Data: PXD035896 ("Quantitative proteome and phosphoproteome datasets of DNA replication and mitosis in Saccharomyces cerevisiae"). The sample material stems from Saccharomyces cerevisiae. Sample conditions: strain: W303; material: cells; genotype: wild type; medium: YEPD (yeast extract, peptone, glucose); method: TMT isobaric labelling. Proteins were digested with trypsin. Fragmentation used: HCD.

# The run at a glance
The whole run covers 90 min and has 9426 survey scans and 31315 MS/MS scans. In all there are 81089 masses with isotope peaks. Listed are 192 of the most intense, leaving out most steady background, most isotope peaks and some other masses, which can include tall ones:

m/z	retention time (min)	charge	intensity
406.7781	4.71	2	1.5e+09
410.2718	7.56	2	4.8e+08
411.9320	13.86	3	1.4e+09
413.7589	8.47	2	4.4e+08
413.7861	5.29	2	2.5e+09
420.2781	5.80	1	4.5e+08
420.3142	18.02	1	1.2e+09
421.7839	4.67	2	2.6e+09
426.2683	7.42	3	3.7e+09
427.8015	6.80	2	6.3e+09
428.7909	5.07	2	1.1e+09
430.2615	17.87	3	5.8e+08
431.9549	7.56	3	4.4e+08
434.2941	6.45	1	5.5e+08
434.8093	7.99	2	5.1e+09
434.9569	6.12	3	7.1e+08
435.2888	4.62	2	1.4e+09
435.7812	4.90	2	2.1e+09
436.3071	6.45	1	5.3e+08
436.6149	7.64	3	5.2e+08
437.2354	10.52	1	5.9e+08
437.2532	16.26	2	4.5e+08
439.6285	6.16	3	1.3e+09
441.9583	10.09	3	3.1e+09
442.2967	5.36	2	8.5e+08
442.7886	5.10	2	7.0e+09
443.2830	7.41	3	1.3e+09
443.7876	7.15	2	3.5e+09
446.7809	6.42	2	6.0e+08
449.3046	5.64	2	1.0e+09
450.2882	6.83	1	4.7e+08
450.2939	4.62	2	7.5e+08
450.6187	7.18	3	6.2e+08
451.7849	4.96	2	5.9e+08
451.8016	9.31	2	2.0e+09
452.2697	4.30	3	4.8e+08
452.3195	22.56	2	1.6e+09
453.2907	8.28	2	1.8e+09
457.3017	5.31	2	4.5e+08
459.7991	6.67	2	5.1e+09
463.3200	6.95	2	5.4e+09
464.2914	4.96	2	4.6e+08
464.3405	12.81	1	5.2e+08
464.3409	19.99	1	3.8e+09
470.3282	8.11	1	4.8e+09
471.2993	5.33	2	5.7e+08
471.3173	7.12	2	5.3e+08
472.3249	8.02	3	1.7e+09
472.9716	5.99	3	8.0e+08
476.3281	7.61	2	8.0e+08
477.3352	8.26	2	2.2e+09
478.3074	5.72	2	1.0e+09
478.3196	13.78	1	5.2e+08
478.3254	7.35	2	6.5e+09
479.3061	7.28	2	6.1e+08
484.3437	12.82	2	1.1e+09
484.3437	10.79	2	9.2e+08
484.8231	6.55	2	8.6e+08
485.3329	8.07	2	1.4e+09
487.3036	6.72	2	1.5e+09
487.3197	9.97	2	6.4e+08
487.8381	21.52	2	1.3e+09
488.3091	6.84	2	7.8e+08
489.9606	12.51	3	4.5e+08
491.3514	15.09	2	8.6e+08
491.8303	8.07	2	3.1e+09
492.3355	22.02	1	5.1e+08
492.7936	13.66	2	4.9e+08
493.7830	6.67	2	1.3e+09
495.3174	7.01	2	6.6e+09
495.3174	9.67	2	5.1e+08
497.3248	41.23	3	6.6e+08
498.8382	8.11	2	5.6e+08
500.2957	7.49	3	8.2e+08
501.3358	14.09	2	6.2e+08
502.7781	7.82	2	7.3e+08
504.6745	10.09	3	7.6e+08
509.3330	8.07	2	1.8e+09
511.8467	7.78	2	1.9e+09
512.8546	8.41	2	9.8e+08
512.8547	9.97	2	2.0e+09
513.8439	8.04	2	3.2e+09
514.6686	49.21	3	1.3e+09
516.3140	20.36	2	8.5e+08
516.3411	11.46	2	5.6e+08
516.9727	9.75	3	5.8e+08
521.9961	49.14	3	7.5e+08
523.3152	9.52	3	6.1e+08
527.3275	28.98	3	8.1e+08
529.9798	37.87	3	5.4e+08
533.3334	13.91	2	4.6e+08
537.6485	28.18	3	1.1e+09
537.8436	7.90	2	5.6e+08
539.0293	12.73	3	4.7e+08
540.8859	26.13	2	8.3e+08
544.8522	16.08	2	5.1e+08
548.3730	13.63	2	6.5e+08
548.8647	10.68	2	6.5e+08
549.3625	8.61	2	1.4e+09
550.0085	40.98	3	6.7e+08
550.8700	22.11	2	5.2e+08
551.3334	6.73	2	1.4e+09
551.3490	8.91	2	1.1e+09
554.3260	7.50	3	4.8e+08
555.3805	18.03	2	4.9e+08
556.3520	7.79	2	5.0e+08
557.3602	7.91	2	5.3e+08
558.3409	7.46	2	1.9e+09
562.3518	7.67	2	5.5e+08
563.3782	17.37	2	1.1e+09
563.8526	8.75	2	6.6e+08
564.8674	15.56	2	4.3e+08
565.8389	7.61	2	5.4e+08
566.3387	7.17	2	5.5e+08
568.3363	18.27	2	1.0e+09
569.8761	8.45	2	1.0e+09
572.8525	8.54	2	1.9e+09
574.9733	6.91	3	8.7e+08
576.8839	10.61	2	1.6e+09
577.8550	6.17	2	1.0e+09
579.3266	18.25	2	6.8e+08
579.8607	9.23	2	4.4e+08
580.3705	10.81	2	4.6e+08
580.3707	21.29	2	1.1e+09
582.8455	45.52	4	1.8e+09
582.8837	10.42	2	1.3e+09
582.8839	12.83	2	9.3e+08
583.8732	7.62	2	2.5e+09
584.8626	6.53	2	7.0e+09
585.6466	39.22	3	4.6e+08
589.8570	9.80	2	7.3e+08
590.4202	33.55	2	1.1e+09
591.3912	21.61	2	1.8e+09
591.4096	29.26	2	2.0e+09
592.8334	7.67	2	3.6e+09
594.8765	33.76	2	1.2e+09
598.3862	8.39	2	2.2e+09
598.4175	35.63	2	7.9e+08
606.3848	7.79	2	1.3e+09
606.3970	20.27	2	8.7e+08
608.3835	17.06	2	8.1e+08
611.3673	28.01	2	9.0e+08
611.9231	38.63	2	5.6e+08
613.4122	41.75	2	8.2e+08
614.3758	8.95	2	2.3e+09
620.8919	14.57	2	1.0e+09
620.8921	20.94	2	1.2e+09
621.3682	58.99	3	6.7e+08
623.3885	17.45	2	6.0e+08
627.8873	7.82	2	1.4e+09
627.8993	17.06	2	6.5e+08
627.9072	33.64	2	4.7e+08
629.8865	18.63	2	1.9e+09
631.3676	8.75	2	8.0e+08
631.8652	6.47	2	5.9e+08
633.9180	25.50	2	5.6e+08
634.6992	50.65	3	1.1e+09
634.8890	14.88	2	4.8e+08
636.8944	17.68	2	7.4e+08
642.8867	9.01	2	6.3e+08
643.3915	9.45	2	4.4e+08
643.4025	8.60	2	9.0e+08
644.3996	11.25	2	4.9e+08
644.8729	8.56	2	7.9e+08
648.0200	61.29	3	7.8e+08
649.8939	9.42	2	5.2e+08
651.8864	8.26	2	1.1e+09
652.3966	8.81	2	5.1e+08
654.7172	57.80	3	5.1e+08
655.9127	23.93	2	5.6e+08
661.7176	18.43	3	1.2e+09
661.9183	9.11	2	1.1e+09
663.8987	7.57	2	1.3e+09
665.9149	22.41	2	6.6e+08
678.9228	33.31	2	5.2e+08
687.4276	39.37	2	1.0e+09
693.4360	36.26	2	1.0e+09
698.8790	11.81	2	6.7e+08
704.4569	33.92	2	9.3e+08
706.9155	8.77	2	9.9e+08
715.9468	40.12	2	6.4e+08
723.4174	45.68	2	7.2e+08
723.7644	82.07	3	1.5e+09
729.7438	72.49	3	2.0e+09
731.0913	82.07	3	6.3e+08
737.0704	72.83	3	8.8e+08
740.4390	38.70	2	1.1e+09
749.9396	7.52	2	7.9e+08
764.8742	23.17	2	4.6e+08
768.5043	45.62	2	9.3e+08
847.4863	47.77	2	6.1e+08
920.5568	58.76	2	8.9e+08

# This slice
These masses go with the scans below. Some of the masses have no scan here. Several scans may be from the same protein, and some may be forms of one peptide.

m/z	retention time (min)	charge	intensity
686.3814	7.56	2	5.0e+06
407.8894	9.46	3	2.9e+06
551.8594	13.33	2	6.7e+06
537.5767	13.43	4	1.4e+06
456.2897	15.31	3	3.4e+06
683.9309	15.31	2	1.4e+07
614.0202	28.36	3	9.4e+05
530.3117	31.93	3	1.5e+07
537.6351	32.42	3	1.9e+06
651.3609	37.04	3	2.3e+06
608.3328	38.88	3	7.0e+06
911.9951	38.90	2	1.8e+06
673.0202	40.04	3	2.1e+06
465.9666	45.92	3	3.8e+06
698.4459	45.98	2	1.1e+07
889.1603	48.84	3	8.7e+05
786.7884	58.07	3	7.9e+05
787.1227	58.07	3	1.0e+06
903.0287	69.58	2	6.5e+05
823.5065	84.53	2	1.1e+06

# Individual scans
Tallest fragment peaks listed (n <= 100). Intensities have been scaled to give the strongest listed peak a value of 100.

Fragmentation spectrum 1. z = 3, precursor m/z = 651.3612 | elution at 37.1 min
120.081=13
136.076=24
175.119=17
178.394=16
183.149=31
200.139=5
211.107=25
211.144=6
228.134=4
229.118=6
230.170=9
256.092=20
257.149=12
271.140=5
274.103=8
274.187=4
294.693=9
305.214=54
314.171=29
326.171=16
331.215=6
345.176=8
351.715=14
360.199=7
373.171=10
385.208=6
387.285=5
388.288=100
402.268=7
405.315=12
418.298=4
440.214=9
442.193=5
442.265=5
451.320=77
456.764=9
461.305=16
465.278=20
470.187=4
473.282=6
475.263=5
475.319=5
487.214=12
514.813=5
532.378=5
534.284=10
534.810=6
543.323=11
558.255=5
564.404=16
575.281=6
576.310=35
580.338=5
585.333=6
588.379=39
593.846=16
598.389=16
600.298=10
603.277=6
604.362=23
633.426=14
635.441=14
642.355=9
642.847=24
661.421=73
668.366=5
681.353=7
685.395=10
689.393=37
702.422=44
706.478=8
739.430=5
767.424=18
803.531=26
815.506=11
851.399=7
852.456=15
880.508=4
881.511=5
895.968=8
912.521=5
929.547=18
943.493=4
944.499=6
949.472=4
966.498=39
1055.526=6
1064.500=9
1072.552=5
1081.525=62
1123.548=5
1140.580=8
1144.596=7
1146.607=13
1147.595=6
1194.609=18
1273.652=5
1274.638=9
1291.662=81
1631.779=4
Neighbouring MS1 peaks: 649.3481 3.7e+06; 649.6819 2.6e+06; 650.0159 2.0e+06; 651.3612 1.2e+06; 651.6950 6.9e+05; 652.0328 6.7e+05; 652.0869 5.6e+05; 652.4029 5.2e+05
Shortlist: {"(ac)-SVK(tmtpro)PIDNYITNSVR": "99%"}
From: Signal recognition particle subunit SRP21 (SRP21, P32342)
Peak labels: 136.076 [imm. Y]; 175.119 [y1]; 211.107 [b2-18]; 229.118 [b2]; 274.187 [y2]; 305.214 [intact tag]; 326.171 [internal-PID]; 331.215 [b3(2+)]; 440.214 [internal-PIDN]; 475.263 [y4]; 576.310 [y5]; 603.277 [internal-PIDNY]; 633.426 [a3]; 661.421 [b3]; 689.393 [y6]; 852.456 [y7]; 949.472 [y8-17]; 966.498 [y8]; 1064.500 [y9-17]; 1081.525 [y9]; 1194.609 [y10]; 1273.652 [y11-18]; 1274.638 [y11-17]; 1291.662 [y11]

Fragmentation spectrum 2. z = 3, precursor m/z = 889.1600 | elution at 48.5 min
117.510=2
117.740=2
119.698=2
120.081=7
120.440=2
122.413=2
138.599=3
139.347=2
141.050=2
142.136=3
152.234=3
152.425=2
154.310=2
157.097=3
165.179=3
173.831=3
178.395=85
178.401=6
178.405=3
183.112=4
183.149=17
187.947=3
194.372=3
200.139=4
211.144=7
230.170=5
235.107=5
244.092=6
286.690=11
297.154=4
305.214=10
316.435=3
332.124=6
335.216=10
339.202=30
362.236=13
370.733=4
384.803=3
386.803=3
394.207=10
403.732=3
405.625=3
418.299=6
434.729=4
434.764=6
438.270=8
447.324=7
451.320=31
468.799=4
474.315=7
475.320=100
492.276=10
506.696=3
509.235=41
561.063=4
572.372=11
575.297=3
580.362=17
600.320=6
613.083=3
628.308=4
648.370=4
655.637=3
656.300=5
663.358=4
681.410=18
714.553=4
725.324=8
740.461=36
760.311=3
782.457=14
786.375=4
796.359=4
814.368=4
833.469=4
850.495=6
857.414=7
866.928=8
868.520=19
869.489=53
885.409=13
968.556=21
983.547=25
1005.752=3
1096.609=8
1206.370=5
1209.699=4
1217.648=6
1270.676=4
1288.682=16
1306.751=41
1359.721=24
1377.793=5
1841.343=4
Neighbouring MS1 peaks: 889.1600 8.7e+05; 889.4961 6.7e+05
Shortlist: {"(tmtpro)-GLPPAQDFSAAPIQVSTTEK(tmtpro)": "99%"}
From: DNA-directed RNA polymerase I subunit RPA14 (RPA14, P50106)
Peak labels: 120.081 [imm. F]; 183.149 [internal-LP-28]; 211.144 [internal-LP]; 235.107 [internal-FS]; 244.092 [internal-QD]; 297.154 [internal-PAQ]; 305.214 [intact tag]; 339.202 [internal-PIQ]; 362.236 [b1]; 394.207 [internal-PPAQ]; 438.270 [internal-PIQV]; 447.324 [a2]; 451.320 [y1]; 475.320 [b2]; 509.235 [internal-PPAQD]; 572.372 [b3]; 580.362 [y2]; 656.300 [internal-PPAQDF]; 681.410 [y3]; 740.461 [b5]; 782.457 [y4]; 868.520 [b6]; 869.489 [y5]; 968.556 [y6]; 983.547 [b7]; 1096.609 [y7]; 1209.699 [y8]; 1217.648 [b9]; 1270.676 [b10-18]; 1288.682 [b10]; 1306.751 [y9]; 1359.721 [b11]; 1377.793 [y10]

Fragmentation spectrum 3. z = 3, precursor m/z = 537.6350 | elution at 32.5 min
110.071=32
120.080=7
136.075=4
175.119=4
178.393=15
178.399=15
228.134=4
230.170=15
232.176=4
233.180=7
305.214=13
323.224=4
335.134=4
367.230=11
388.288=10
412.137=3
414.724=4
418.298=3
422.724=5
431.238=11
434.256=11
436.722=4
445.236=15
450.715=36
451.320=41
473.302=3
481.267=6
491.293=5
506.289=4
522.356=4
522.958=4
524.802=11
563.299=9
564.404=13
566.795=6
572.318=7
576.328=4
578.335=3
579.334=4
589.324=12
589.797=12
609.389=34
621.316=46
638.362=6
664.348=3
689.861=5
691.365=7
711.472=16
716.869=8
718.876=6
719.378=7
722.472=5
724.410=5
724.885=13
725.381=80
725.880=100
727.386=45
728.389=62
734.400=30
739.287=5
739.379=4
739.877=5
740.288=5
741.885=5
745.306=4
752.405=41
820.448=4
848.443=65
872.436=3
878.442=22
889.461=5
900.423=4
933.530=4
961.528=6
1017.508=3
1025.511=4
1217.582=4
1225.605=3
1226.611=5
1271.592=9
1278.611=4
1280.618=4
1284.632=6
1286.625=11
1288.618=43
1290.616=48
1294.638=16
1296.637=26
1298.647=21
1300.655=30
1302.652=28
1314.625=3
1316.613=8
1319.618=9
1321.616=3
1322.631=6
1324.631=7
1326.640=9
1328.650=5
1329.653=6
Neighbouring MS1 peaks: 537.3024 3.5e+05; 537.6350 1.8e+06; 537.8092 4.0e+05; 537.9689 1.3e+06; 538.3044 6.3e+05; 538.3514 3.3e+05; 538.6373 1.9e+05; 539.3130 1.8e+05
Shortlist: {"(tmtpro)-EETVDFIK(tmtpro) with a sodium ion in place of a proton (+21.982 Da); the site is not settled": "40%"}
From: Proteasome subunit beta type-1 (PRE3, P38624), if the peptide is right
Peak labels: 120.080 [imm. F]; 305.214 [intact tag]; 434.256 [b1]; 451.320 [y1]; 524.802 [y6(2+)]; 563.299 [b2]; 564.404 [y2]; 589.324 [y7(2+)]; 664.348 [b3]; 711.472 [y3]; 900.423 [b5]

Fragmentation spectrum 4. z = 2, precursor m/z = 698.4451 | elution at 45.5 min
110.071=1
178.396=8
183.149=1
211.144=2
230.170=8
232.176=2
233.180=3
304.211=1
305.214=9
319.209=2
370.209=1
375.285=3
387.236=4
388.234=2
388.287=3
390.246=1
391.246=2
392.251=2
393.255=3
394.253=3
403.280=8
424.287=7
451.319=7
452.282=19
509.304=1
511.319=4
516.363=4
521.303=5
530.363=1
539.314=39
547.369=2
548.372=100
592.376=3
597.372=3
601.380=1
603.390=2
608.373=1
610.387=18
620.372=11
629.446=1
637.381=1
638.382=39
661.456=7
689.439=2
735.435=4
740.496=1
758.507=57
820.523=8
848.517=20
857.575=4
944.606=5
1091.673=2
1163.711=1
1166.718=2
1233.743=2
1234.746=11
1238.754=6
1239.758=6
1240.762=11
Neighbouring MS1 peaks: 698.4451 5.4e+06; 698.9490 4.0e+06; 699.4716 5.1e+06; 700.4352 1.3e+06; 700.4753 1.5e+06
Shortlist: {"(tmtpro)-FSVPLPK(tmtpro)": "99%"}
From: Ribosome biogenesis protein NSA2 (NSA2, P40078)
Peak labels: 183.149 [internal-PL-28]; 211.144 [internal-PL]; 305.214 [intact tag]; 424.287 [a1]; 451.319 [y1]; 452.282 [b1]; 511.319 [a2]; 521.303 [b2-18]; 530.363 [y2-18]; 539.314 [b2]; 548.372 [y2]; 610.387 [a3]; 620.372 [b3-18]; 638.382 [b3]; 661.456 [y3]; 689.439 [precursor-18(2+)]; 735.435 [b4]; 740.496 [y4-18]; 758.507 [y4]; 820.523 [a5]; 848.517 [b5]; 857.575 [y5]; 944.606 [y6]

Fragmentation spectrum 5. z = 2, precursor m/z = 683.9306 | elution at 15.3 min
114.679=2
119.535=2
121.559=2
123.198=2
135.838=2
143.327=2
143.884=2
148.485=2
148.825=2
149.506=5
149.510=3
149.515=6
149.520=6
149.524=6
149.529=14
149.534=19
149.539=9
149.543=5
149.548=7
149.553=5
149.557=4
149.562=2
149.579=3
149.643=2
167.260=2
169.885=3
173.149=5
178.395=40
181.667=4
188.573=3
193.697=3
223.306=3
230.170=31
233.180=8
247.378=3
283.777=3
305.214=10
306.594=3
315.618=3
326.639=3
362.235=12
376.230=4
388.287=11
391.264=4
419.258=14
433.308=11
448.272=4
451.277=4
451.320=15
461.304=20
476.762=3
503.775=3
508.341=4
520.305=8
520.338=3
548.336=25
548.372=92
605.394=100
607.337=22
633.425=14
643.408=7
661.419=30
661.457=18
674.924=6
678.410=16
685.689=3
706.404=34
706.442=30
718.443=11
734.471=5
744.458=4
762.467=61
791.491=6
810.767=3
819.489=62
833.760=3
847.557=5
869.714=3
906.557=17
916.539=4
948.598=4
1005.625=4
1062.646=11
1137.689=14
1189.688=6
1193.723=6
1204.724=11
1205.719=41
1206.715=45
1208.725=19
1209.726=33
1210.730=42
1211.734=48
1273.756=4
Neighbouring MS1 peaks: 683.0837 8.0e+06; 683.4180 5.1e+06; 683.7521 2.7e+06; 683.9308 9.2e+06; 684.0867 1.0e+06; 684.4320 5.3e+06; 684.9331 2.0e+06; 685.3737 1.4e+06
Shortlist: {"(tmtpro)-GVSITPGK(tmtpro)": "99%"}
From: Signal recognition particle subunit SRP21 (SRP21, P32342)
Peak labels: 305.214 [intact tag]; 362.235 [b1]; 433.308 [a2]; 451.320 [y1]; 461.304 [b2]; 508.341 [y2]; 520.338 [a3]; 548.336 [b3]; 605.394 [y3]; 633.425 [a4]; 643.408 [b4-18]; 661.419 [b4]; 674.924 [precursor-18(2+)]; 706.442 [y4]; 734.471 [a5]; 744.458 [b5-18]; 762.467 [b5]; 906.557 [y6]; 916.539 [b7]; 1005.625 [y7]

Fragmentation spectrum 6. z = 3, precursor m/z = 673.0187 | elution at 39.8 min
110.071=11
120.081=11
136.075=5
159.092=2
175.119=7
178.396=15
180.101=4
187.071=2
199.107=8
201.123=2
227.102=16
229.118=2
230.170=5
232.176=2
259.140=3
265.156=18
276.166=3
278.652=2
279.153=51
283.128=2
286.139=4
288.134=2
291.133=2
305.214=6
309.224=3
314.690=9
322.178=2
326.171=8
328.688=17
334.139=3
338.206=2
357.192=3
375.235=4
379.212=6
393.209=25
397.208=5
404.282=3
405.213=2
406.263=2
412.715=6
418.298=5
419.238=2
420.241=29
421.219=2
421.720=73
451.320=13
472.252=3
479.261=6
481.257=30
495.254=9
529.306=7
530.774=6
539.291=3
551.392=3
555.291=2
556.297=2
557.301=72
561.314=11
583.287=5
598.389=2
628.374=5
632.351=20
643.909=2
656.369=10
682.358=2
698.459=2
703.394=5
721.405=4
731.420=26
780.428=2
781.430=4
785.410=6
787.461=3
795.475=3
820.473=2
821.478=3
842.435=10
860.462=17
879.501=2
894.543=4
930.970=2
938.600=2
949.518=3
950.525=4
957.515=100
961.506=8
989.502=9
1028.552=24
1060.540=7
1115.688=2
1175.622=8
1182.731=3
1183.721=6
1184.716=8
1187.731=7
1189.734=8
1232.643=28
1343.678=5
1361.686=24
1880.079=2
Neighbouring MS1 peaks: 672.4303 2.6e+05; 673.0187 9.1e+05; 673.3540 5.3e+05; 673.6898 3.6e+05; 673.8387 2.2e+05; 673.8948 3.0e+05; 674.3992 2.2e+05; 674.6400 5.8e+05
Shortlist: {"(tmtpro)-DHVEGFAPEVAWVTR": "99%"}
From: Putative proline--tRNA ligase YHR020W (YHR020W, P38708)
Peak labels: 110.071 [imm. H]; 120.081 [imm. F]; 159.092 [imm. W]; 175.119 [y1]; 187.071 [internal-EG]; 199.107 [internal-PE-28]; 201.123 [internal-VT]; 227.102 [internal-PE]; 229.118 [internal-VE]; 259.140 [y2-17]; 276.166 [y2]; 279.153 [b2(2+)]; 286.139 [internal-VEG]; 305.214 [intact tag]; 326.171 [internal-PEV]; 328.688 [b3(2+)]; 334.139 [internal-EGF]; 357.192 [internal-VAW]; 375.235 [y3]; 393.209 [b4(2+)]; 397.208 [internal-APEV]; 412.715 [b5-18(2+)]; 420.241 [b1]; 421.720 [b5(2+)]; 479.261 [y8(2+)]; 495.254 [b6(2+)]; 529.306 [a2]; 530.774 [b7(2+)]; 539.291 [b2-18]; 557.301 [b2]; 561.314 [y4]; 583.287 [internal-PEVAW]; 628.374 [a3]; 632.351 [y5]; 656.369 [b3]; 682.358 [internal-PEVAWV]; 731.420 [y6]; 785.410 [b4]; 842.435 [b5]; 860.462 [y7]; 957.515 [y8]; 961.506 [a6]; 989.502 [b6]; 1028.552 [y9]; 1060.540 [b7]; 1175.622 [y10]; 1232.643 [y11]; 1343.678 [y12-18]; 1361.686 [y12]

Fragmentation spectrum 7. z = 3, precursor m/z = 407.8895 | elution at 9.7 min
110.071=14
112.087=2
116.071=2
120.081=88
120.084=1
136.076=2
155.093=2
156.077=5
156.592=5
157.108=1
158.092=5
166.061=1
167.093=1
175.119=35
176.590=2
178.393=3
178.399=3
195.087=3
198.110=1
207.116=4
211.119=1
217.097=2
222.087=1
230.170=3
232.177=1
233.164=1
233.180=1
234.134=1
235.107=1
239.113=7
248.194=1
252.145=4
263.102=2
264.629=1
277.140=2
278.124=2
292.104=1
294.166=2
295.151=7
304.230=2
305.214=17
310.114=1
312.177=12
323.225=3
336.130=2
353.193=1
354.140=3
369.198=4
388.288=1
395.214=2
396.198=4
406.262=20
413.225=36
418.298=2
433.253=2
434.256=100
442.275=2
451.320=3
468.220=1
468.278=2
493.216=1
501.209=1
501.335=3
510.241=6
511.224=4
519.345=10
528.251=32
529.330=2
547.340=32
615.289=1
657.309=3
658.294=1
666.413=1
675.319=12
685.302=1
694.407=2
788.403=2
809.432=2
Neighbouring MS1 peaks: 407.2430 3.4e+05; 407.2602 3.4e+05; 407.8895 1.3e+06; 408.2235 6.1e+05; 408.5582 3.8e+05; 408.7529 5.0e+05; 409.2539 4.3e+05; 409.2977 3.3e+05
Shortlist: {"(tmtpro)-ELFDTHR": "99%"}
From: Putative proline--tRNA ligase YHR020W (YHR020W, P38708)
Peak labels: 110.071 [imm. H]; 112.087 [imm. R-17]; 120.081 [imm. F]; 156.592 [y2(2+)]; 157.108 [y1-18]; 158.092 [y1-17]; 175.119 [y1]; 198.110 [y3-18(2+)]; 207.116 [y3(2+)]; 211.119 [internal-TH-28]; 235.107 [internal-FD-28]; 239.113 [internal-TH]; 263.102 [internal-FD]; 264.629 [y4(2+)]; 294.166 [y2-18]; 295.151 [y2-17]; 305.214 [intact tag]; 312.177 [y2]; 336.130 [internal-DTH-18]; 354.140 [internal-DTH]; 395.214 [y3-18]; 396.198 [y3-17]; 406.262 [a1]; 413.225 [y3]; 434.256 [b1]; 501.209 [internal-FDTH]; 510.241 [y4-18]; 511.224 [y4-17]; 519.345 [a2]; 528.251 [y4]; 529.330 [b2-18]; 547.340 [b2]; 657.309 [y5-18]; 658.294 [y5-17]; 666.413 [a3]; 675.319 [y5]; 694.407 [b3]; 788.403 [y6]; 809.432 [b4]

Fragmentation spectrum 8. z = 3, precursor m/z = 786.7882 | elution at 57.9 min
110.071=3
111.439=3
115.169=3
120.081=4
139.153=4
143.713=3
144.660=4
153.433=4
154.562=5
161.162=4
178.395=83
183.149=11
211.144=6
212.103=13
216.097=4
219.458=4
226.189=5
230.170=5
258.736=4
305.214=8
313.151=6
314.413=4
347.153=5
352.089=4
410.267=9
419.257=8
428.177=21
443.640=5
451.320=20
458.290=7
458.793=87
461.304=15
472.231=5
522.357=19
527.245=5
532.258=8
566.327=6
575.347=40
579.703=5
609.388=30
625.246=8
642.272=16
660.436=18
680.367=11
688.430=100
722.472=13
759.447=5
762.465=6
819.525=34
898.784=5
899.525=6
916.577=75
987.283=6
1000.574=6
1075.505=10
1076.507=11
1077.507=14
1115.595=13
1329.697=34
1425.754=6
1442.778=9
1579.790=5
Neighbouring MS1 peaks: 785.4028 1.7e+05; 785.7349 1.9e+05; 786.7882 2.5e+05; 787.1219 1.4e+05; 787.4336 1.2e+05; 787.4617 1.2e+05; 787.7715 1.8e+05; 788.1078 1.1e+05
Shortlist: {"(tmtpro)-GVNLPNTDVDLPPLSAK(tmtpro)": "99%"}
From: Pyruvate kinase 2 (PYK2, P52489)
Peak labels: 183.149 [internal-LP-28]; 211.144 [internal-LP]; 212.103 [internal-PN]; 216.097 [internal-NT]; 305.214 [intact tag]; 313.151 [internal-PNT]; 410.267 [y5(2+)]; 428.177 [internal-PNTD]; 451.320 [y1]; 458.793 [y6(2+)]; 461.304 [b2]; 522.357 [y2]; 527.245 [internal-PNTDV]; 575.347 [b3]; 609.388 [y3]; 642.272 [internal-PNTDVD]; 660.436 [a4]; 688.430 [b4]; 722.472 [y4]; 819.525 [y5]; 899.525 [b6]; 916.577 [y6]; 1000.574 [b7]; 1115.595 [b8]; 1329.697 [b10]; 1425.754 [b11-17]; 1442.778 [b11]

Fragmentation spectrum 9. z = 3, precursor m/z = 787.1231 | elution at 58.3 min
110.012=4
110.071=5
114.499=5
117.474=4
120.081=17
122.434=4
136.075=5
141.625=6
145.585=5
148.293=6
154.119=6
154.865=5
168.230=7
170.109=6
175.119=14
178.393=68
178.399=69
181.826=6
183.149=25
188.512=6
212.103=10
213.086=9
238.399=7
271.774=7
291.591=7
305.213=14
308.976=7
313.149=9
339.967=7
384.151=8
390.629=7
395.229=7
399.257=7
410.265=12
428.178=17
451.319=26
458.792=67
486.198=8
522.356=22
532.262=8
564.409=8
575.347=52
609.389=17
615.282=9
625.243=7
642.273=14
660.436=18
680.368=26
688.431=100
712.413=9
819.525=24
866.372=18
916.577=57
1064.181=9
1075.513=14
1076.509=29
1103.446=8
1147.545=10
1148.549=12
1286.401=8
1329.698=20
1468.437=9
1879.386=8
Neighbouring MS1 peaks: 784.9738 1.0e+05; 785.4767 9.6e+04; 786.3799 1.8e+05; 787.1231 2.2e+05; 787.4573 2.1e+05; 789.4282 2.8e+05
Shortlist: {"(tmtpro)-GVNLPNTDVDLPPLSAK(tmtpro) via the M+1 peak": "99%"}
From: Pyruvate kinase 2 (PYK2, P52489)
Peak labels: 305.213 [intact tag]; 313.149 [internal-PNT]; 395.229 [internal-PPLS]; 410.265 [y5(2+)]; 428.178 [internal-PNTD]; 451.319 [y1]; 458.792 [y6(2+)]; 522.356 [y2]; 575.347 [b3]; 609.389 [y3]; 642.273 [internal-PNTDVD]; 660.436 [a4]; 688.431 [b4]; 819.525 [y5]; 916.577 [y6]; 1329.698 [b10]

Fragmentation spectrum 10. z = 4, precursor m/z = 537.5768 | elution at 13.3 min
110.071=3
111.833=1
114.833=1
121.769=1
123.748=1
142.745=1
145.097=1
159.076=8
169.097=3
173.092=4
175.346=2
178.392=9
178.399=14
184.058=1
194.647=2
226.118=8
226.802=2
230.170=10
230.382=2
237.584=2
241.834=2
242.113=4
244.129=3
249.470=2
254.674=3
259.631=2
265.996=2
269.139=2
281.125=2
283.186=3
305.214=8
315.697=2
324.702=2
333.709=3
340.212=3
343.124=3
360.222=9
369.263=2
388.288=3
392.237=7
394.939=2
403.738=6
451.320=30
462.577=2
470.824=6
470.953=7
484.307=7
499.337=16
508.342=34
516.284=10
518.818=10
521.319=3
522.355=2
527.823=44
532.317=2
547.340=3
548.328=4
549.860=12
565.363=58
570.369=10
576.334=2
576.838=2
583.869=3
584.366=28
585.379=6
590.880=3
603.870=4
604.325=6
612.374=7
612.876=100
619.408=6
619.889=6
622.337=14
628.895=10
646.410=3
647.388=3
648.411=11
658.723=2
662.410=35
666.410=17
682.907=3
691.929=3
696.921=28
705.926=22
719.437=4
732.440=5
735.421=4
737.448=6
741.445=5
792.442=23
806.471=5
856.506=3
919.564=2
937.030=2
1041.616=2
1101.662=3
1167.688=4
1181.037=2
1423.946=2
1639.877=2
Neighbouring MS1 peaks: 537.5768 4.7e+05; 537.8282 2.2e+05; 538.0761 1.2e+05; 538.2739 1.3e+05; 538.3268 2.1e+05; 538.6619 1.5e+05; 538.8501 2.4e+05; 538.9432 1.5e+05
Shortlist: {"(tmtpro)-K(tmtpro)ETSIGVSATGGK(tmtpro)": "99%"}
From: DNA-directed RNA polymerase I subunit RPA14 (RPA14, P50106)
Peak labels: 145.097 [internal-AT-28]; 159.076 [internal-SA]; 173.092 [internal-AT]; 226.118 [internal-GVS-18]; 244.129 [internal-GVS]; 254.674 [y2(2+)]; 283.186 [y3(2+)]; 305.214 [intact tag]; 324.702 [y4-18(2+)]; 333.709 [y4(2+)]; 360.222 [y5-18(2+)]; 369.263 [b1(2+)]; 403.738 [y6-18(2+)]; 451.320 [y1]; 484.307 [b3(2+)]; 508.342 [y2]; 518.818 [b4-18(2+)]; 527.823 [b4(2+)]; 565.363 [y3]; 584.366 [b5(2+)]; 603.870 [b6-18(2+)]; 612.876 [b6(2+)]; 662.410 [b7(2+)]; 666.410 [y4]; 696.921 [b8-18(2+)]; 705.926 [b8(2+)]; 719.437 [y5-18]; 732.440 [b9-18(2+)]; 737.448 [y5]; 741.445 [b9(2+)]; 806.471 [y6-18]

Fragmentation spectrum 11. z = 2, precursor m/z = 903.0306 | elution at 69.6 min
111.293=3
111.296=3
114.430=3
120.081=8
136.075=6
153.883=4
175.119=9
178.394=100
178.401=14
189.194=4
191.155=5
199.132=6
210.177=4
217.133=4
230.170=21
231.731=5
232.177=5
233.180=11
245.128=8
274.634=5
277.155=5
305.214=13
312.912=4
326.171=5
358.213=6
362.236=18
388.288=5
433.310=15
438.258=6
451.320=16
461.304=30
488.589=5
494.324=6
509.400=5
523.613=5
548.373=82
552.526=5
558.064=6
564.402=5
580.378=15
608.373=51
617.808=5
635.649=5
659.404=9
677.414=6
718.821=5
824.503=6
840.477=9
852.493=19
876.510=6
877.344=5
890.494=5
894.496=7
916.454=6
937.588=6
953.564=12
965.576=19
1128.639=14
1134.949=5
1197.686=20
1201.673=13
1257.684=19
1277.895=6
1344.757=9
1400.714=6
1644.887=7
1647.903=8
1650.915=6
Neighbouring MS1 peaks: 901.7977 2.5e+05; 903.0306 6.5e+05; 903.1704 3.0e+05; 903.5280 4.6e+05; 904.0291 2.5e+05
Shortlist: {"(tmtpro)-GVFPFLYEPK(tmtpro)": "99%"}
From: Pyruvate kinase 2 (PYK2, P52489)
Peak labels: 120.081 [imm. F]; 136.075 [imm. Y]; 217.133 [internal-FP-28]; 245.128 [internal-FP]; 277.155 [internal-LY]; 305.214 [intact tag]; 358.213 [internal-PFL]; 362.236 [b1]; 433.310 [a2]; 451.320 [y1]; 461.304 [b2]; 548.373 [y2]; 580.378 [a3]; 608.373 [b3]; 659.404 [y3-18]; 677.414 [y3]; 824.503 [a5]; 840.477 [y4]; 852.493 [b5]; 937.588 [a6]; 953.564 [y5]; 965.576 [b6]; 1128.639 [b7]; 1197.686 [y7]; 1257.684 [b8]; 1344.757 [y8]

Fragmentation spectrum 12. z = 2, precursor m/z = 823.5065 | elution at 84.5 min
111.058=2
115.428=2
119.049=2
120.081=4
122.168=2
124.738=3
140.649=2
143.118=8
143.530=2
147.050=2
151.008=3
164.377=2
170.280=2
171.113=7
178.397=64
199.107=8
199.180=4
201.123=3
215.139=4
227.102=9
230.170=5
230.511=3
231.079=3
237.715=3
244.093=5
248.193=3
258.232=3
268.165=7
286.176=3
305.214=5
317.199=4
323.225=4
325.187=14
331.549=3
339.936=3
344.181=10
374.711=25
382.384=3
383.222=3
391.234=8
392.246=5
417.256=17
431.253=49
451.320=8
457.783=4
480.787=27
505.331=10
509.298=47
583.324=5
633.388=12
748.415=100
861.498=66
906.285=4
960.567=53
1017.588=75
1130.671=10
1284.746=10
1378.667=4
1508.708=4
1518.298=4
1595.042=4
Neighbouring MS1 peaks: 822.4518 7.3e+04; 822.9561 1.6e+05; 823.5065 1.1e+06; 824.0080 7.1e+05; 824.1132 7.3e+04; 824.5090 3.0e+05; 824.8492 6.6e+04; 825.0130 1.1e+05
Shortlist: {"(tmtpro)-SIQDIVGLATLIV": "99%"}
From: Signal recognition particle subunit SRP21 (SRP21, P32342)
Peak labels: 143.118 [internal-GL-28]; 171.113 [internal-GL]; 215.139 [internal-TL]; 244.093 [internal-QD]; 268.165 [internal-LAT-18]; 286.176 [internal-LAT]; 305.214 [intact tag]; 392.246 [b1]; 505.331 [b2]; 633.388 [b3]; 748.415 [b4]; 861.498 [b5]; 960.567 [b6]; 1017.588 [b7]; 1130.671 [b8]; 1284.746 [b10-18]

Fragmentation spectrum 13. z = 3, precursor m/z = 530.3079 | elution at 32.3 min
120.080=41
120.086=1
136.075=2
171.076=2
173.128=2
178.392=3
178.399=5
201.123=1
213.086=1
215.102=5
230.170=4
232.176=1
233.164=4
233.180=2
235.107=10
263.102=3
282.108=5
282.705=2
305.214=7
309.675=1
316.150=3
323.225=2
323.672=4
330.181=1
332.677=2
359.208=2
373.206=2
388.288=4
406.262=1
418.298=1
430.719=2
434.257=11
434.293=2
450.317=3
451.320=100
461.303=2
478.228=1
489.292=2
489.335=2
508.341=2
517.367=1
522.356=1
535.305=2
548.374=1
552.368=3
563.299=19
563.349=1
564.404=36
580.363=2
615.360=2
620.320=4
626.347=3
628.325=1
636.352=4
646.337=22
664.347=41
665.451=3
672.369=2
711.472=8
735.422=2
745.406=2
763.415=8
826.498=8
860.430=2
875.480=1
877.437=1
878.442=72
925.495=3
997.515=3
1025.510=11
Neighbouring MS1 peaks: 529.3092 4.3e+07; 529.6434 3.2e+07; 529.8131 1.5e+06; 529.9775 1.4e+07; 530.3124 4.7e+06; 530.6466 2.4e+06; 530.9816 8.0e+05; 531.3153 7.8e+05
Shortlist: {"(tmtpro)-EETVDFIK(tmtpro)": "99%"}
From: Proteasome subunit beta type-1 (PRE3, P38624)
Peak labels: 120.080 [imm. F]; 173.128 [internal-TV-28]; 201.123 [internal-TV]; 215.102 [internal-VD]; 235.107 [internal-DF-28]; 263.102 [internal-DF]; 282.705 [y2(2+)]; 305.214 [intact tag]; 316.150 [internal-TVD]; 406.262 [a1]; 434.257 [b1]; 434.293 [y1-17]; 451.320 [y1]; 535.305 [a2]; 563.299 [b2]; 564.404 [y2]; 636.352 [a3]; 646.337 [b3-18]; 664.347 [b3]; 711.472 [y3]; 735.422 [a4]; 745.406 [b4-18]; 763.415 [b4]; 826.498 [y4]; 860.430 [b5-18]; 878.442 [b5]; 997.515 [a6]; 1025.510 [b6]

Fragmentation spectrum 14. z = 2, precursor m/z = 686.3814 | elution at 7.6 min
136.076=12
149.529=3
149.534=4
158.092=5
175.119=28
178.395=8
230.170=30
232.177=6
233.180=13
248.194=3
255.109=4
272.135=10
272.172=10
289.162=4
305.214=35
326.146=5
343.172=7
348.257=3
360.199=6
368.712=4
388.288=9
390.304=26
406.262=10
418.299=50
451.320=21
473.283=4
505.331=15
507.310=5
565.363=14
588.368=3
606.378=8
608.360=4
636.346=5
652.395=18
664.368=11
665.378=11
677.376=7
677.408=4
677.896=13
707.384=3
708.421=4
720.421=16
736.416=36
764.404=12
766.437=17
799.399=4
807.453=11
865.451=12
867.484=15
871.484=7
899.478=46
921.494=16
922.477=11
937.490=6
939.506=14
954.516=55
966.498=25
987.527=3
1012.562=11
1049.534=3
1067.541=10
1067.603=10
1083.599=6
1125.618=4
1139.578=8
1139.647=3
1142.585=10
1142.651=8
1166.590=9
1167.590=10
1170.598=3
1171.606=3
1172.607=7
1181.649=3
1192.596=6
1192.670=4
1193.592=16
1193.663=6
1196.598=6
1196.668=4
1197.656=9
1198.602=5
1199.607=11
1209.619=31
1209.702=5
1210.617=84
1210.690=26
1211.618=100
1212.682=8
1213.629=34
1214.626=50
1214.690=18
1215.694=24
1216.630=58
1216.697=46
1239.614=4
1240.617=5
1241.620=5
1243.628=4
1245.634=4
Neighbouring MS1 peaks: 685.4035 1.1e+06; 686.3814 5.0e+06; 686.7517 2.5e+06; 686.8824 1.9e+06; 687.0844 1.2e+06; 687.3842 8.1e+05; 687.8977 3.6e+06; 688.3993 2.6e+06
Shortlist: {"(tmtpro)-TTTGAYIANR": "99%"}
From: Proteasome subunit beta type-1 (PRE3, P38624)
Peak labels: 136.076 [imm. Y]; 158.092 [y1-17]; 175.119 [y1]; 272.135 [y2-17]; 289.162 [y2]; 305.214 [intact tag]; 343.172 [y3-17]; 360.199 [y3]; 406.262 [b1]; 473.283 [y4]; 507.310 [b2]; 608.360 [b3]; 636.346 [y5]; 665.378 [b4]; 677.376 [precursor-18(2+)]; 707.384 [y6]; 708.421 [a5]; 736.416 [b5]; 764.404 [y7]; 865.451 [y8]; 871.484 [a6]; 899.478 [b6]; 966.498 [y9]; 1012.562 [b7]; 1083.599 [b8]

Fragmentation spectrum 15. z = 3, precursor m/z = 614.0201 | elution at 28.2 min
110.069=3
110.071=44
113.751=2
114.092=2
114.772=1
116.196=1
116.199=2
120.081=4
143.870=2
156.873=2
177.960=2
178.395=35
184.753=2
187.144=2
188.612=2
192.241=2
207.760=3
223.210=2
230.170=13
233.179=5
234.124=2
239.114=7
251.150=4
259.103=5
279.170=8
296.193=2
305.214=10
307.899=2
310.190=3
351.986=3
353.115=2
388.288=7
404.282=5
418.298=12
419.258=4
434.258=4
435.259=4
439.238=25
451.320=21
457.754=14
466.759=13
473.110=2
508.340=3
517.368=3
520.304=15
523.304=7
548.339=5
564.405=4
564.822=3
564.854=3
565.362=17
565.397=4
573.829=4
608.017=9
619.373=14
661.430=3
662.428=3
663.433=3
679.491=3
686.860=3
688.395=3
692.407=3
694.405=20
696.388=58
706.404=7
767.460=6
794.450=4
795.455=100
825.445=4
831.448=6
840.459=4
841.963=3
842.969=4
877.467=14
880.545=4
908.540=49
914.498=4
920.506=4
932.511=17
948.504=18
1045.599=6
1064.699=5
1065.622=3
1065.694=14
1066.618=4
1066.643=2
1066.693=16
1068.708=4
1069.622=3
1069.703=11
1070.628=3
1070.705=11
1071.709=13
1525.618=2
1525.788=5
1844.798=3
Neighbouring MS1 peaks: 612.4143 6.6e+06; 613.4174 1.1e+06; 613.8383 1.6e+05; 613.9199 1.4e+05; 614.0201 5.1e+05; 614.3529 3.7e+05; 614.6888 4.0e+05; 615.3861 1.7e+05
Shortlist: {"(tmtpro)-LYDVIHTENK(tmtpro)": "99%"}
From: Cyclin-dependent protein kinase PHO85 (PHO85, P17157)
Peak labels: 110.071 [imm. H]; 239.114 [internal-HT]; 251.150 [internal-IH]; 305.214 [intact tag]; 418.298 [b1]; 451.320 [y1]; 457.754 [y5-18(2+)]; 466.759 [y5(2+)]; 523.304 [b6(2+)]; 548.339 [y2-17]; 564.822 [b7-18(2+)]; 565.362 [y2]; 573.829 [b7(2+)]; 608.017 [precursor-18(3+)]; 686.860 [b9-17(2+)]; 694.405 [y3]; 696.388 [b3]; 767.460 [a4]; 795.455 [b4]; 880.545 [a5]; 908.540 [b5]; 914.498 [y5-18]; 932.511 [y5]; 1045.599 [b6]

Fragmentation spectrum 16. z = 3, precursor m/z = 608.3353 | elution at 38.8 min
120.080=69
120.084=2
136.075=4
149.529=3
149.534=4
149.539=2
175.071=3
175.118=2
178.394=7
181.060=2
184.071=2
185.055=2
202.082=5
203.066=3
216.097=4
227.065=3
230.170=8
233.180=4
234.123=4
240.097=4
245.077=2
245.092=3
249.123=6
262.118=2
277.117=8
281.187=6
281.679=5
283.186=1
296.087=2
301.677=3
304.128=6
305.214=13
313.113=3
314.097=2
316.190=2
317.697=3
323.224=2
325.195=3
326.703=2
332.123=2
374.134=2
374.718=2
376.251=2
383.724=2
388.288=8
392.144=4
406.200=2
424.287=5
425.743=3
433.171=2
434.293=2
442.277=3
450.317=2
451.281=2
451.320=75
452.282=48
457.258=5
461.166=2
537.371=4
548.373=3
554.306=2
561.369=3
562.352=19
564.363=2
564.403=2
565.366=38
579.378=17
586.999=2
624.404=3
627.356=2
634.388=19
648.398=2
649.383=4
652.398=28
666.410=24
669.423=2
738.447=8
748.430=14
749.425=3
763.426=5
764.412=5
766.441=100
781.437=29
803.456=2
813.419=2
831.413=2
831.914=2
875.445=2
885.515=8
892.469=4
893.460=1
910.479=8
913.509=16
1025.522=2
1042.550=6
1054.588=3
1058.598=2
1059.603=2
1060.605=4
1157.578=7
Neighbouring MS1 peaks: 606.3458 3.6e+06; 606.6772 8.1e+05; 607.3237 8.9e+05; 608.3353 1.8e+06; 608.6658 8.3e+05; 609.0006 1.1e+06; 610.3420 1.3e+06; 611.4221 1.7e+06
Shortlist: {"(tmtpro)-FLSNFEDSQK(tmtpro)": "99%"}
From: a variant or close relative of Putative proline--tRNA ligase YHR020W (YHR020W, P38708)
Peak labels: 120.080 [imm. F]; 175.071 [internal-DS-28]; 184.071 [internal-SN-18]; 185.055 [internal-DS-18]; 202.082 [internal-SN]; 203.066 [internal-DS]; 216.097 [internal-SQ]; 227.065 [internal-ED-18]; 234.123 [internal-NF-28]; 245.077 [internal-ED]; 249.123 [internal-FE-28]; 262.118 [internal-NF]; 277.117 [internal-FE]; 281.679 [y2-17(2+)]; 305.214 [intact tag]; 325.195 [y3-17(2+)]; 374.134 [internal-FED-18]; 392.144 [internal-FED]; 424.287 [a1]; 434.293 [y1-17]; 451.320 [y1]; 452.282 [b1]; 537.371 [a2]; 561.369 [y2-18]; 562.352 [y2-17]; 565.366 [b2]; 579.378 [y2]; 624.404 [a3]; 634.388 [b3-18]; 648.398 [y3-18]; 649.383 [y3-17]; 652.398 [b3]; 666.410 [y3]; 738.447 [a4]; 748.430 [b4-18]; 763.426 [y4-18]; 764.412 [y4-17]; 766.441 [b4]; 781.437 [y4]; 885.515 [a5]; 892.469 [y5-18]; 893.460 [y5-17]; 910.479 [y5]; 913.509 [b5]; 1025.522 [b6-17]; 1042.550 [b6]; 1157.578 [b7]

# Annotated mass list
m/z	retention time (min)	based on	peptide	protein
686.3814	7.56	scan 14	(tmtpro)-TTTGAYIANR	PRE3
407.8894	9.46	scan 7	(tmtpro)-ELFDTHR	YHR020W
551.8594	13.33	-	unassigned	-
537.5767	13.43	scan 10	(tmtpro)-K(tmtpro)ETSIGVSATGGK(tmtpro)	RPA14
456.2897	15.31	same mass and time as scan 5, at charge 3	(tmtpro)-GVSITPGK(tmtpro)	SRP21
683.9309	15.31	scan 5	(tmtpro)-GVSITPGK(tmtpro)	SRP21
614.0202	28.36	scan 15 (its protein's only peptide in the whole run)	(tmtpro)-LYDVIHTENK(tmtpro)	PHO85 (rests on one peptide)
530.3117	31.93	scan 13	(tmtpro)-EETVDFIK(tmtpro)	PRE3
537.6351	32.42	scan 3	(tmtpro)-EETVDFIK(tmtpro), carrying a sodium ion in place of a proton (+21.982 Da) at an undetermined site (only a guess)	PRE3, if the peptide is right
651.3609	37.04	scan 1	(ac)-SVK(tmtpro)PIDNYITNSVR	SRP21
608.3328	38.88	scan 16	(tmtpro)-FLSNFEDSQK(tmtpro)	a variant or close relative of YHR020W
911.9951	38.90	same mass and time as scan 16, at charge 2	(tmtpro)-FLSNFEDSQK(tmtpro)	a variant or close relative of YHR020W
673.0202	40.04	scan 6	(tmtpro)-DHVEGFAPEVAWVTR	YHR020W
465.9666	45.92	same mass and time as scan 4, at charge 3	(tmtpro)-FSVPLPK(tmtpro)	NSA2
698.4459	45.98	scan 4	(tmtpro)-FSVPLPK(tmtpro)	NSA2
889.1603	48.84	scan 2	(tmtpro)-GLPPAQDFSAAPIQVSTTEK(tmtpro)	RPA14
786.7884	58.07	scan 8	(tmtpro)-GVNLPNTDVDLPPLSAK(tmtpro)	PYK2
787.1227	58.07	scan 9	(tmtpro)-GVNLPNTDVDLPPLSAK(tmtpro) via the M+1 peak	PYK2
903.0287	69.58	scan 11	(tmtpro)-GVFPFLYEPK(tmtpro)	PYK2
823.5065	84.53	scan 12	(tmtpro)-SIQDIVGLATLIV	SRP21

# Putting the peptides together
- Scans 1, 5 and 12: 3 peptides of Signal recognition particle subunit SRP21 (SRP21, P32342). These scans cover residues 2-15, 75-82 and 107-119 of its 167 residues.
- Scans 2 and 10: 2 peptides of DNA-directed RNA polymerase I subunit RPA14 (RPA14, P50106). These scans cover residues 98-130 of its 137 residues.
- Scans 6, 7 and 16: 3 peptides of Putative proline--tRNA ligase YHR020W (YHR020W, P38708) or of its close relatives.
- Scans 8, 9 and 11: 2 peptides of Pyruvate kinase 2 (PYK2, P52489). These scans cover residues 180-196 and 440-449 of its 506 residues.
- Scans 13 and 14: 2 peptides of Proteasome subunit beta type-1 (PRE3, P38624). These scans cover residues 39-48 and 168-175 of its 215 residues. Scan 3 may belong here too.